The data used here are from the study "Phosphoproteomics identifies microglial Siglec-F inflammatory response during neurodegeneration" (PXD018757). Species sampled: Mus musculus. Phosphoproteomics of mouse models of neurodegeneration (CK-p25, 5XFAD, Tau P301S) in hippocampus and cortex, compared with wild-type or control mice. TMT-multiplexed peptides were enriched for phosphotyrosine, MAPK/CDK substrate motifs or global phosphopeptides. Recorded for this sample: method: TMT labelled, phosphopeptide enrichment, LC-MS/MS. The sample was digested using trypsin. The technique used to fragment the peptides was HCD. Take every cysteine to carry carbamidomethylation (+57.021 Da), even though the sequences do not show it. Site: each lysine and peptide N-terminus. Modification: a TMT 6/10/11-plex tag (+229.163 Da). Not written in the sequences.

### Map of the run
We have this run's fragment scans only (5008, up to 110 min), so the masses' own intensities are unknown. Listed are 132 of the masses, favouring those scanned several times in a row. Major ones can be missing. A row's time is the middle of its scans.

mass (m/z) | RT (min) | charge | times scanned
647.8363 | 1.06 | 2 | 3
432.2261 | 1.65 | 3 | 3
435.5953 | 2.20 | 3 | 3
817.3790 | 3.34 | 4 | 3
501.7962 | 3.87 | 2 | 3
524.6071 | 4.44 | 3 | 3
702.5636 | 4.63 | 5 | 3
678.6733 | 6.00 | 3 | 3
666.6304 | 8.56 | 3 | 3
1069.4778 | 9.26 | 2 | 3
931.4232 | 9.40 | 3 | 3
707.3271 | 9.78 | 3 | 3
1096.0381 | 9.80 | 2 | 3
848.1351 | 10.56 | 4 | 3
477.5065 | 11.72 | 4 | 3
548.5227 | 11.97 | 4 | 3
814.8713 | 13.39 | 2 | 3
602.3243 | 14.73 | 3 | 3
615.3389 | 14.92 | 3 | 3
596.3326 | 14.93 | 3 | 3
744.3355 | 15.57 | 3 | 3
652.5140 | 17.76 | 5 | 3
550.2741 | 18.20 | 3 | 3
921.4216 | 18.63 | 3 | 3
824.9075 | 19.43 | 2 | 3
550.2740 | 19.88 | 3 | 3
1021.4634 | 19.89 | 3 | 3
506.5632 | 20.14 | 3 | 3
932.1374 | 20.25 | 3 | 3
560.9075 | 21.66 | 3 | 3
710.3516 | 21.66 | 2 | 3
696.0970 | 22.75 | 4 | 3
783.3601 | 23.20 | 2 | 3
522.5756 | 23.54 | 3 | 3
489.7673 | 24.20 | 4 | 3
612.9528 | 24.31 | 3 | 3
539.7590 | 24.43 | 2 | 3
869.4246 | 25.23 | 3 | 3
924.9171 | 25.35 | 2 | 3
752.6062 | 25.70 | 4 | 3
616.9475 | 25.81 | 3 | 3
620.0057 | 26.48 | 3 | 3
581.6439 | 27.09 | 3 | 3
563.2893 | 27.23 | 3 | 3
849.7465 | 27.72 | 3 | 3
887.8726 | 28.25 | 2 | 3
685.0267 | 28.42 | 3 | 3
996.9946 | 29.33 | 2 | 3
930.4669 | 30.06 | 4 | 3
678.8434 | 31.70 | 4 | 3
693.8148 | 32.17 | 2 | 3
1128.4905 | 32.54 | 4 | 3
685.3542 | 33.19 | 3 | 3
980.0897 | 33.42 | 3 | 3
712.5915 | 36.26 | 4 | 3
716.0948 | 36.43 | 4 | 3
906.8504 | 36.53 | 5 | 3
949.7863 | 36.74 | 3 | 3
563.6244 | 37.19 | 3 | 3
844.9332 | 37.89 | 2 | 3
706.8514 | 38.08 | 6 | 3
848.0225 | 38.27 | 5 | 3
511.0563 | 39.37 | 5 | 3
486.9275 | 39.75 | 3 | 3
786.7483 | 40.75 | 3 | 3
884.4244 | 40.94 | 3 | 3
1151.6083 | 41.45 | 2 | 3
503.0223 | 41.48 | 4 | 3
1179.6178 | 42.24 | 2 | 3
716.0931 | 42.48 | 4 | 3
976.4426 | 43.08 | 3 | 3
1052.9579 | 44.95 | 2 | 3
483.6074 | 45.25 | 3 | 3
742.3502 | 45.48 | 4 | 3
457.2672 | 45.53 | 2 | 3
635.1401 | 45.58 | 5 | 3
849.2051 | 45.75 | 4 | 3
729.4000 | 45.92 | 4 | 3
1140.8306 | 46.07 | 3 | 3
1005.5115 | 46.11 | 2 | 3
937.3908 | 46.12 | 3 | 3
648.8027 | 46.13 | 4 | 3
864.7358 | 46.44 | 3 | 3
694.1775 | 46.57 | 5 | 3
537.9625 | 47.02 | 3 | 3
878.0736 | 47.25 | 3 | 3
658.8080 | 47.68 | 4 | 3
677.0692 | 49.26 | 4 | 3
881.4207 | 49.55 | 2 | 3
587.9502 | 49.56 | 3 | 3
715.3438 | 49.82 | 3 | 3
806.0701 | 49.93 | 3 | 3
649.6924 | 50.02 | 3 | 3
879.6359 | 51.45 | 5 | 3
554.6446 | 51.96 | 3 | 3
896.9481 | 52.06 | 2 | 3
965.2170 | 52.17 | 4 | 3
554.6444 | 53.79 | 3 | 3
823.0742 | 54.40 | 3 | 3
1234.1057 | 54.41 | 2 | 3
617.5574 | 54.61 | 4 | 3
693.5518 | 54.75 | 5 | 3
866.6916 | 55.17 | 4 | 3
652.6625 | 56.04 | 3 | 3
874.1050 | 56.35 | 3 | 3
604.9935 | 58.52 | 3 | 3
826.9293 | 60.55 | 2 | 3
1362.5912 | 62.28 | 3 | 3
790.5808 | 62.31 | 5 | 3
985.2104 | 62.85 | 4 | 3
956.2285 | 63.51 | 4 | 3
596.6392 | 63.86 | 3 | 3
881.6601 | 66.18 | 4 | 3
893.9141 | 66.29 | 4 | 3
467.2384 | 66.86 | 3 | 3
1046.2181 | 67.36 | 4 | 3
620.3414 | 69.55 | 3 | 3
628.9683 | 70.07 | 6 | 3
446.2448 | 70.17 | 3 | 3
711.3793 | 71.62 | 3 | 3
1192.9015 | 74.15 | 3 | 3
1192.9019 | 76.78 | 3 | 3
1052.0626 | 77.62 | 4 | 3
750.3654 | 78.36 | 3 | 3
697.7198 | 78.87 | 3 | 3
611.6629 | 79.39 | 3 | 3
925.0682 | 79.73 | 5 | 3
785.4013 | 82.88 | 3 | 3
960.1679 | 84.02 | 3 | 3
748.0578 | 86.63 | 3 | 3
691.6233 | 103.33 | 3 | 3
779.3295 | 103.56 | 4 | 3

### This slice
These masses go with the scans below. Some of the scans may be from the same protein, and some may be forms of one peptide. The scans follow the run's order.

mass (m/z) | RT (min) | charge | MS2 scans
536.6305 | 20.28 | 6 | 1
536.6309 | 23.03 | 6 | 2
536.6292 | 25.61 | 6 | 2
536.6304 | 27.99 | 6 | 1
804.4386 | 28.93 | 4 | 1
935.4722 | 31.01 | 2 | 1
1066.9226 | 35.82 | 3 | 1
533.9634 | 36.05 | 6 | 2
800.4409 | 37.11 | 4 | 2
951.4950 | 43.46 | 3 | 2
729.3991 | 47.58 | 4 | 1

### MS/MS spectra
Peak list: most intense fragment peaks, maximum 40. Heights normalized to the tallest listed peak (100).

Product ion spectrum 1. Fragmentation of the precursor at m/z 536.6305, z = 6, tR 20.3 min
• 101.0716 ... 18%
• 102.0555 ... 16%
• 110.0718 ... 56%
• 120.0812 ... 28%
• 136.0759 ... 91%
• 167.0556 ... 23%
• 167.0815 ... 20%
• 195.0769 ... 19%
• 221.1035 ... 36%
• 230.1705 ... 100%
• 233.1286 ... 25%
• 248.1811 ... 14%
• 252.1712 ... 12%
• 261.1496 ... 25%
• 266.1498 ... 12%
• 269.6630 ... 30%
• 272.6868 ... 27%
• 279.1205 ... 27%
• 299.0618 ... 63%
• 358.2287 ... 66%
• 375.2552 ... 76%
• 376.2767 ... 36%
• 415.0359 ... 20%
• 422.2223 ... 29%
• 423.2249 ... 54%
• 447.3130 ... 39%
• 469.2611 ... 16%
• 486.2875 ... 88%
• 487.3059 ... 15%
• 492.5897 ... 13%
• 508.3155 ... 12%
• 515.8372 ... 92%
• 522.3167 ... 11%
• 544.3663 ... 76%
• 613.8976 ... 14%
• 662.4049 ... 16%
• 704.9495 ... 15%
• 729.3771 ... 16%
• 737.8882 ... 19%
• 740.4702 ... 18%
Fragment annotation:
m/z 376.28: y1
m/z 447.31: y2
m/z 544.37: y3
m/z 272.69: y3++
m/z 515.84: y5++
m/z 613.90: y7++
m/z 358.23: b1
m/z 486.29: b2
m/z 737.89: b10++
m/z 704.95: y9-H3PO4++
m/z 740.47: y10-H3PO4++
m/z 469.26: b2-NH3
m/z 729.38: b4-NH3
m/z 487.31: internal-KE
m/z 101.07: immonium Q
m/z 102.06: immonium E
m/z 136.08: immonium Y
m/z 230.17: whole tag
Candidate: QQPYQM(ox)RPSLYALS(ph)PVKEPAK, probability 0.95
Source protein: Synaptopodin (Synpo, Q8CC35)

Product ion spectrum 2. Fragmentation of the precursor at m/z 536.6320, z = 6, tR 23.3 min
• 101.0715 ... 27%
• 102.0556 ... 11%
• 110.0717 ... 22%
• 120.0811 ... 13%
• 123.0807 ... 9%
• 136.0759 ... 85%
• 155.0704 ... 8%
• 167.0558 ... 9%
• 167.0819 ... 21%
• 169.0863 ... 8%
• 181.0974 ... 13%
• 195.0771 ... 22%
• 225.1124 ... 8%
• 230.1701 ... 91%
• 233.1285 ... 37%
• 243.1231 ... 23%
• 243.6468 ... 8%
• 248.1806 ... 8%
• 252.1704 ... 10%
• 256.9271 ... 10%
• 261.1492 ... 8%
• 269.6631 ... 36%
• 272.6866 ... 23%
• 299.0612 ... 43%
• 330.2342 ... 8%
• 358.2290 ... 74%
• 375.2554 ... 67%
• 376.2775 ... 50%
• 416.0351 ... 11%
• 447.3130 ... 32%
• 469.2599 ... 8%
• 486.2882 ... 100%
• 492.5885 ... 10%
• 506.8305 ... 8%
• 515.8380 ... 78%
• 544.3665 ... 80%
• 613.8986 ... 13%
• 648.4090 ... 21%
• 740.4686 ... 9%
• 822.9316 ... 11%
Same precursor as scan 1, but 3 min later. Recurring here: scan 1's b1, b2, y1, y2, y3, y3++, y5++ and y7++.
Fragment annotation:
m/z 376.28: y1
m/z 447.31: y2
m/z 544.37: y3
m/z 272.69: y3++
m/z 515.84: y5++
m/z 613.90: y7++
m/z 358.23: b1
m/z 486.29: b2
m/z 506.83: y5-H2O++
m/z 648.41: y8-H3PO4++
m/z 740.47: y10-H3PO4++
m/z 469.26: b2-NH3
m/z 330.23: a1
m/z 101.07: immonium Q
m/z 102.06: immonium E
m/z 136.08: immonium Y
m/z 230.17: whole tag
Candidate: QQPYQM(ox)RPSLYALS(ph)PVKEPAK, probability 0.80 or something unlisted, probability 0.20
Source protein: Synaptopodin (Synpo, Q8CC35), if the peptide is right

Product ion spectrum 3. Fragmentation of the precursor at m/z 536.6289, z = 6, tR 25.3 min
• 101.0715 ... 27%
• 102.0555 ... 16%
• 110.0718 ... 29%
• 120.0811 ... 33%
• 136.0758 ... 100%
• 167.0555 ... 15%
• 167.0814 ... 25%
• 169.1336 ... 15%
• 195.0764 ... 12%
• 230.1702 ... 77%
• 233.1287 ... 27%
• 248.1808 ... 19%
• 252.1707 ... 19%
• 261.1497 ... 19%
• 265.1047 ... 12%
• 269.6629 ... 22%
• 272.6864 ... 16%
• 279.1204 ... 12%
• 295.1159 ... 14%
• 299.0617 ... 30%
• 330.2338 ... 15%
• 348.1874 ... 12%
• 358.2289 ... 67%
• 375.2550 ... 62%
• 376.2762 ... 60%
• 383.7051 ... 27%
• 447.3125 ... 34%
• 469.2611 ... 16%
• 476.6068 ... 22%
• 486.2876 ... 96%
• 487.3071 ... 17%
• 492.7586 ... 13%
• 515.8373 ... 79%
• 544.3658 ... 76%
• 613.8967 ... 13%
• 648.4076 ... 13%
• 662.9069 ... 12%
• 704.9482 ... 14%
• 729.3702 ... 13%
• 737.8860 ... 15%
Same precursor as scan 1, but 5 min later. The peaks in common include scan 1's b2, b10++, y1, y2, y3, y3++, y5++ and y7++.
Fragment annotation:
m/z 376.28: y1
m/z 447.31: y2
m/z 544.37: y3
m/z 272.69: y3++
m/z 515.84: y5++
m/z 613.90: y7++
m/z 358.23: b1
m/z 486.29: b2
m/z 737.89: b10++
m/z 648.41: y8-H3PO4++
m/z 704.95: y9-H3PO4++
m/z 469.26: b2-NH3
m/z 729.37: b4-NH3
m/z 330.23: a1
m/z 487.31: internal-KE
m/z 101.07: immonium Q
m/z 102.06: immonium E
m/z 136.08: immonium Y
m/z 230.17: whole tag
Candidate: QQPYQM(ox)RPSLYALS(ph)PVKEPAK, probability 0.95
Source protein: Synaptopodin (Synpo, Q8CC35)

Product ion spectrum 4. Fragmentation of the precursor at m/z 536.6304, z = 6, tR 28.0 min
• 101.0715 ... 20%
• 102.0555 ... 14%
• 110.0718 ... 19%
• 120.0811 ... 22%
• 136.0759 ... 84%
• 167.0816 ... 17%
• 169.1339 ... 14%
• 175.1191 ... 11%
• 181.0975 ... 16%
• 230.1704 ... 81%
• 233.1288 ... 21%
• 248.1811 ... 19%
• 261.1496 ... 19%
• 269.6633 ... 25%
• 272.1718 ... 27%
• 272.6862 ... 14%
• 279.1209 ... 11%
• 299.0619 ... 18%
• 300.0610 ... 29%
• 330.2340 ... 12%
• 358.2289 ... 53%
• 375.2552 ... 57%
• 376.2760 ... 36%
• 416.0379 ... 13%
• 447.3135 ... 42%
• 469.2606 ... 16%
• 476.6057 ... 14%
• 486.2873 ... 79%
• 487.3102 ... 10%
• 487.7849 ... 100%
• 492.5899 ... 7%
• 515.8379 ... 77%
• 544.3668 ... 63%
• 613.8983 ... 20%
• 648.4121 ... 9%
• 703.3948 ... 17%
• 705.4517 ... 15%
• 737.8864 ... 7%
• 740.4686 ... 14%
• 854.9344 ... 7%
The same precursor as scan 1, but 8 min later. Shared peaks include scan 1's b2, b10++, y1, y2, y3, y3++, y5++ and y7++.
Fragment annotation:
m/z 376.28: y1
m/z 447.31: y2
m/z 544.37: y3
m/z 272.69: y3++
m/z 515.84: y5++
m/z 613.90: y7++
m/z 358.23: b1
m/z 486.29: b2
m/z 737.89: b10++
m/z 854.93: b12++
m/z 648.41: y8-H3PO4++
m/z 740.47: y10-H3PO4++
m/z 469.26: b2-NH3
m/z 330.23: a1
m/z 487.31: internal-KE
m/z 101.07: immonium Q
m/z 102.06: immonium E
m/z 136.08: immonium Y
m/z 230.17: whole tag
Candidate: QQPYQM(ox)RPSLYALS(ph)PVKEPAK, probability 0.98
Source protein: Synaptopodin (Synpo, Q8CC35)

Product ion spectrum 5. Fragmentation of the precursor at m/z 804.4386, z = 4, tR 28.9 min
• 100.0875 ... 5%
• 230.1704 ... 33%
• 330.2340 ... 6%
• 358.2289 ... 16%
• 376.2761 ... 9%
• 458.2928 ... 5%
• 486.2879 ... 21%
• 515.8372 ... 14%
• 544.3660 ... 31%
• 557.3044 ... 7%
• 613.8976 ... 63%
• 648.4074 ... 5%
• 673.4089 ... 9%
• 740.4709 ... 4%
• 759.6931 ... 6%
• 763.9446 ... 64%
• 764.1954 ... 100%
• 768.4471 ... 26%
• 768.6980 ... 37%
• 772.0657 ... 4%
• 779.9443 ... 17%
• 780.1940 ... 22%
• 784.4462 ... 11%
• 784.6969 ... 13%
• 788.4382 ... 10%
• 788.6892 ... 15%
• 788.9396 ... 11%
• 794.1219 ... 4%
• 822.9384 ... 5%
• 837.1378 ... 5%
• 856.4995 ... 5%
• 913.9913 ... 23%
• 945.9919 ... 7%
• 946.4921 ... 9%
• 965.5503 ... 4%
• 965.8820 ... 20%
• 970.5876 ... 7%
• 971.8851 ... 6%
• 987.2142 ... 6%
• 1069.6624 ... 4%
The same neutral mass as scan 3, at another charge, but 4 min later. The peaks in common include scan 3's b1, b2, y1, y3, y5++ and y7++.
Fragment annotation:
m/z 376.28: y1
m/z 544.37: y3
m/z 673.41: y4
m/z 515.84: y5++
m/z 613.90: y7++
m/z 358.23: b1
m/z 486.29: b2
m/z 648.41: y8-H3PO4++
m/z 740.47: y10-H3PO4++
m/z 970.59: y14-H3PO4++
m/z 945.99: b14-H3PO4++
m/z 330.23: a1
m/z 458.29: a2
m/z 779.94: prec-H3PO4++++
m/z 788.44: prec-CH4SO++++
m/z 230.17: whole tag
m/z 780.19: prec-H3PO4++++ isotope
m/z 788.69: prec-CH4SO++++ isotope
m/z 788.94: prec-CH4SO++++ 2nd isotope
m/z 946.49: b14-H3PO4++ isotope
Candidate: QQPYQM(ox)RPSLYALS(ph)PVKEPAK, probability 0.98
Source protein: Synaptopodin (Synpo, Q8CC35)

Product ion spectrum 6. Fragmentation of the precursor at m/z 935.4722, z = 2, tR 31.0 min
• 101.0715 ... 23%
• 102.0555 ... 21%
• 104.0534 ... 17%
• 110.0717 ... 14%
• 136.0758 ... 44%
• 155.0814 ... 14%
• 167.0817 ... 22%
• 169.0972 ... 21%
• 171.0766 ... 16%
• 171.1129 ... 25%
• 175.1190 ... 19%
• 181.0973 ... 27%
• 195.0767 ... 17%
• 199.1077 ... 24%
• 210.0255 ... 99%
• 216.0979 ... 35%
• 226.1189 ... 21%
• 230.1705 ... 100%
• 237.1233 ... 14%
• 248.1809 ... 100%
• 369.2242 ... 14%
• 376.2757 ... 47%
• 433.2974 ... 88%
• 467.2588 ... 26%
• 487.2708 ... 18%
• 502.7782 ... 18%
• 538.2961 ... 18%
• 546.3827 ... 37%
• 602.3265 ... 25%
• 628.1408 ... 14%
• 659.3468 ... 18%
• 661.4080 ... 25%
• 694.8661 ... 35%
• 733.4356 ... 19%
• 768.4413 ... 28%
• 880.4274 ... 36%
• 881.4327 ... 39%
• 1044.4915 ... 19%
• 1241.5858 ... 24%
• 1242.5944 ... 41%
Fragment annotation:
m/z 376.28: y1
m/z 881.43: y6
m/z 101.07: immonium Q
m/z 230.17: whole tag
Candidate: QLDRCSSS(ph)GPPK, probability 0.25 or QLDRCS(ph)SSGPPK, probability 0.20 or QLDRCSS(ph)SGPPK, probability 0.15 or something unlisted, probability 0.40
Source protein: Transmembrane protein 132A (Tmem132a, Q922P8), if the peptide is right

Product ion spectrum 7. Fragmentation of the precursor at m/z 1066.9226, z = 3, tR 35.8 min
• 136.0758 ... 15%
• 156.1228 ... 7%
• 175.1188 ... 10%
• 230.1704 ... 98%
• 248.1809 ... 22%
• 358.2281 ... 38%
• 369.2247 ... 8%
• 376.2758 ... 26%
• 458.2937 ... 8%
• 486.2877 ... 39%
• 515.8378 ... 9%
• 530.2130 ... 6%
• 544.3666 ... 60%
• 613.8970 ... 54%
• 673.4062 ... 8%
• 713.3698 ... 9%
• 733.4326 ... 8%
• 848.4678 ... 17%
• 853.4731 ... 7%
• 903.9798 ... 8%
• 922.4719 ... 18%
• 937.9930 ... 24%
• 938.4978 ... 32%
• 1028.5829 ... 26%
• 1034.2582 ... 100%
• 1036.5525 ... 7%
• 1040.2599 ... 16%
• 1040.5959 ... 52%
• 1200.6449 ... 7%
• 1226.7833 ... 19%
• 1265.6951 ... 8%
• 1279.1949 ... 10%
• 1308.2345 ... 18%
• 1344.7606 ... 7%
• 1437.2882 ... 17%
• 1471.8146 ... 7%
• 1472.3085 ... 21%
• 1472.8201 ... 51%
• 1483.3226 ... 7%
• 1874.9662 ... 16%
Compared with scan 5, the neutral mass is about 15.98 Da lighter. The peaks in common include that scan's b1, b2, y1, y3, y4, y5++ and y7++.
Fragment annotation:
m/z 376.28: y1
m/z 544.37: y3
m/z 673.41: y4
m/z 515.84: y5++
m/z 1226.78: y7
m/z 613.90: y7++
m/z 358.23: b1
m/z 486.29: b2
m/z 1308.23: y19-H3PO4++
m/z 1874.97: b14-H3PO4
m/z 937.99: b14-H3PO4++
m/z 1279.19: b18-H3PO4++
m/z 458.29: a2
m/z 1034.26: prec-H3PO4+++
m/z 136.08: immonium Y
m/z 230.17: whole tag
m/z 938.50: b14-H3PO4++ isotope
Candidate: QQPYQMRPSLYALS(ph)PVKEPAK, probability 0.85 or QQPYQMRPS(ph)LYALSPVKEPAK, probability 0.05
Source protein: Synaptopodin (Synpo, Q8CC35)

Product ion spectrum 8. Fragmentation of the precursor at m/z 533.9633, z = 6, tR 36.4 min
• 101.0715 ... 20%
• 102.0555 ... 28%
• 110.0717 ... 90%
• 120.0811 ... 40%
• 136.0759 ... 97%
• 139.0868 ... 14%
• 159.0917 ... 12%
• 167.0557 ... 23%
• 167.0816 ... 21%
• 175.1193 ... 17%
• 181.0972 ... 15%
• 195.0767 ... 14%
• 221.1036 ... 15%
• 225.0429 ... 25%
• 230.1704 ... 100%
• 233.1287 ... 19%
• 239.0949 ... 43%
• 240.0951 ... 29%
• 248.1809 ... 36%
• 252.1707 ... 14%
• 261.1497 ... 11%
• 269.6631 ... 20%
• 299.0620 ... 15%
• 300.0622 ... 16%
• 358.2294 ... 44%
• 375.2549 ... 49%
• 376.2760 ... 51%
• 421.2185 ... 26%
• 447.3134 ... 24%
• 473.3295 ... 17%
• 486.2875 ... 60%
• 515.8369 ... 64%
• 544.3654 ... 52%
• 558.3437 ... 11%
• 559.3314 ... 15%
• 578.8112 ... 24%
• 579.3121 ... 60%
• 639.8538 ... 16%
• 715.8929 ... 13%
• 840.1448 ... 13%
The same neutral mass as scan 7, in a different charge state. A modification may sit on another residue here, which would move the fragments between the two sites. The peaks in common include scan 7's b1, b2, y1, y3 and y5++.
Fragment annotation:
m/z 376.28: y1
m/z 447.31: y2
m/z 544.37: y3
m/z 515.84: y5++
m/z 358.23: b1
m/z 486.29: b2
m/z 101.07: immonium Q
m/z 102.06: immonium E
m/z 136.08: immonium Y
m/z 230.17: whole tag
Candidate: QQPY(ph)QMRPSLYALSPVKEPAK, probability 0.50 or QQPYQMRPSLY(ph)ALSPVKEPAK, probability 0.20 or QQPYQMRPSLYALS(ph)PVKEPAK, probability 0.10 or QQPYQMRPS(ph)LYALSPVKEPAK, probability 0.05
Source protein: Synaptopodin (Synpo, Q8CC35)

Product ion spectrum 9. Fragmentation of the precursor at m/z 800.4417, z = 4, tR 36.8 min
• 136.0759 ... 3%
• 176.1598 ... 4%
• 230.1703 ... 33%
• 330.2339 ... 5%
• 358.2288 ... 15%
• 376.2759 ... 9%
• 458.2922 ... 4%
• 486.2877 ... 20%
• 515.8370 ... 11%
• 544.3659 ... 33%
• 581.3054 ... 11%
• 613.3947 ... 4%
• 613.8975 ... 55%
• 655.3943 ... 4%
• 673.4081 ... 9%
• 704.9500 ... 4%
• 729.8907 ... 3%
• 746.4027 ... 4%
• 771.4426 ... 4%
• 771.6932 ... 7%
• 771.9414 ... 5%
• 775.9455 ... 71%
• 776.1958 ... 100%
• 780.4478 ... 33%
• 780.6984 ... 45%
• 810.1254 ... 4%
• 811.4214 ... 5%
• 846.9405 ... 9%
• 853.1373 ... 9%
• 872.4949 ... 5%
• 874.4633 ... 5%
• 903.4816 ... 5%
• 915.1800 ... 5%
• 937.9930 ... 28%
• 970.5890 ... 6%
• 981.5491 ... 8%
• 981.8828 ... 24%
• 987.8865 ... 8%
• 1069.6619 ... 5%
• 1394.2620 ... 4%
The same neutral mass as scan 7, at another charge. Shared peaks include that scan's b1, b2, y1, y3, y4, y5++ and y7++.
Fragment annotation:
m/z 376.28: y1
m/z 544.37: y3
m/z 673.41: y4
m/z 515.84: y5++
m/z 613.90: y7++
m/z 358.23: b1
m/z 486.29: b2
m/z 746.40: b4
m/z 874.46: b5
m/z 581.31: b7++
m/z 729.89: b10++
m/z 811.42: b11++
m/z 846.94: b12++
m/z 903.48: b13++
m/z 655.39: y4-H2O
m/z 704.95: y9-H3PO4++
m/z 780.45: y10-H2O++
m/z 970.59: y14-H3PO4++
m/z 937.99: b14-H3PO4++
m/z 330.23: a1
m/z 458.29: a2
m/z 775.95: prec-H3PO4++++
m/z 136.08: immonium Y
m/z 230.17: whole tag
m/z 776.20: prec-H3PO4++++ isotope
Candidate: QQPYQMRPSLYALS(ph)PVKEPAK, probability 0.99
Source protein: Synaptopodin (Synpo, Q8CC35)

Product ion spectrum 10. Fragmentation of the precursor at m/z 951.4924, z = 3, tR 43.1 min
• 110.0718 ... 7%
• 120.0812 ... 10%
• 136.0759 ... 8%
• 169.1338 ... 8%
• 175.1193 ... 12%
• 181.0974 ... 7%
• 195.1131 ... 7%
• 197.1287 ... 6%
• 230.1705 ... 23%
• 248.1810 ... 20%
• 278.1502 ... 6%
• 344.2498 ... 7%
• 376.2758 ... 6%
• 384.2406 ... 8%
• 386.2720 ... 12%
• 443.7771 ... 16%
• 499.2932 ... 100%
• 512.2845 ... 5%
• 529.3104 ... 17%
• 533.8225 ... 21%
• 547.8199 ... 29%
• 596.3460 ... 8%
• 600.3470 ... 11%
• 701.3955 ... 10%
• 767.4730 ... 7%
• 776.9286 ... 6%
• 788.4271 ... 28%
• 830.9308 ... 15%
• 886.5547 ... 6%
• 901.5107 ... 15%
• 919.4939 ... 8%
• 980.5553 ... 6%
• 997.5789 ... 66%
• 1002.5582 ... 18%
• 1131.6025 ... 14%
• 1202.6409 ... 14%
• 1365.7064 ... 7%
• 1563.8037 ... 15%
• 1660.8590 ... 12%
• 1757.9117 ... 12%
Fragment annotation:
m/z 175.12: y1
m/z 529.31: y5
m/z 600.35: y6
m/z 701.40: y7
m/z 788.43: y8
m/z 901.51: y9
m/z 1002.56: y10
m/z 1131.60: y11
m/z 1202.64: y12
m/z 1365.71: y13
m/z 1563.80: y15
m/z 1660.86: y16
m/z 830.93: y16++
m/z 1757.91: y17
m/z 386.27: b1
m/z 767.47: b5
m/z 384.24: b5++
m/z 512.28: y5-NH3
m/z 997.58: b7-H3PO4
m/z 499.29: b7-H3PO4++
m/z 547.82: b8-H3PO4++
m/z 596.35: b9-H3PO4++
m/z 776.93: b12-H3PO4++
m/z 169.13: internal-PV-CO
m/z 195.11: internal-PP
m/z 197.13: internal-PV
m/z 120.08: immonium F
m/z 136.08: immonium Y
m/z 230.17: whole tag
Candidate: RPLGNFT(ph)PPPTYAETLSTAPVASR, probability 0.99
Source protein: Synaptopodin (Synpo, Q8CC35)

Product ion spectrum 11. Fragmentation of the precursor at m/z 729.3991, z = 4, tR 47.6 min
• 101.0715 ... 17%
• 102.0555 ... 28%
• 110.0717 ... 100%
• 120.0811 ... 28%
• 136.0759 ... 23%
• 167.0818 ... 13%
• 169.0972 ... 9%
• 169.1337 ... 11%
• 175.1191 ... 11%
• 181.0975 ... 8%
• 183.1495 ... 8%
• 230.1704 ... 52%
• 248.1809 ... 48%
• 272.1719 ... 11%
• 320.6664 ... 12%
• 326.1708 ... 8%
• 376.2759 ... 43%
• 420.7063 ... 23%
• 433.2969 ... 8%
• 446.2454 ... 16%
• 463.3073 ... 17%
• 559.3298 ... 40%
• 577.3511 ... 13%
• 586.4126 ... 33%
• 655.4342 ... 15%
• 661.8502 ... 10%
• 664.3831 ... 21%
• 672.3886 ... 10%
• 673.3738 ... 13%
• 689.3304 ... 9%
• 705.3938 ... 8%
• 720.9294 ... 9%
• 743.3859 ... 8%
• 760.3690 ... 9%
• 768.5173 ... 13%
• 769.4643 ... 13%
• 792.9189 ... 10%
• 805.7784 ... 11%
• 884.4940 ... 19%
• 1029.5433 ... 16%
Fragment annotation:
m/z 376.28: y1
m/z 586.41: y3
m/z 672.39: b4
m/z 655.43: y4-H3PO4
m/z 768.52: y5-H3PO4
m/z 101.07: immonium Q
m/z 102.06: immonium E
m/z 110.07: immonium H
m/z 136.08: immonium Y
m/z 230.17: whole tag
Candidate: NLSQIENVHGYVLQSHIS(ph)PLK, probability 0.90
Source protein: Disks large homolog 2 (Dlg2, Q91XM9)

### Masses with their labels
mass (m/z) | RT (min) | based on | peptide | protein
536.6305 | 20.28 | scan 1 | QQPYQM(ox)RPSLYALS(ph)PVKEPAK | Synpo
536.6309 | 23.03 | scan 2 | QQPYQM(ox)RPSLYALS(ph)PVKEPAK (uncertain) | Synpo, if the peptide is right
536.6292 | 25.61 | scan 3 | QQPYQM(ox)RPSLYALS(ph)PVKEPAK | Synpo
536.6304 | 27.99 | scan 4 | QQPYQM(ox)RPSLYALS(ph)PVKEPAK | Synpo
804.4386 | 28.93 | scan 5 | QQPYQM(ox)RPSLYALS(ph)PVKEPAK | Synpo
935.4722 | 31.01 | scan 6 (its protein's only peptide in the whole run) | QLDRCSSS(ph)GPPK (only a guess) | Tmem132a, if the peptide is right (rests on one peptide)
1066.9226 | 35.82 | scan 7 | QQPYQMRPSLYALS(ph)PVKEPAK (site uncertain) | Synpo
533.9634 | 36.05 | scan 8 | QQPY(ph)QMRPSLYALSPVKEPAK (site uncertain) | Synpo
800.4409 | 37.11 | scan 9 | QQPYQMRPSLYALS(ph)PVKEPAK | Synpo
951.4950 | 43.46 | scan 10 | RPLGNFT(ph)PPPTYAETLSTAPVASR | Synpo
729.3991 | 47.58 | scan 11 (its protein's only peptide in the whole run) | NLSQIENVHGYVLQSHIS(ph)PLK | Dlg2 (rests on one peptide)

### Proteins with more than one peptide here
- Scans 1, 3, 4, 5, 7, 8, 9 and 10: 2 peptides of Synaptopodin (Synpo, Q8CC35). These scans cover residues 541-564 and 792-812 of its 929 residues. Scan 2 may belong here too.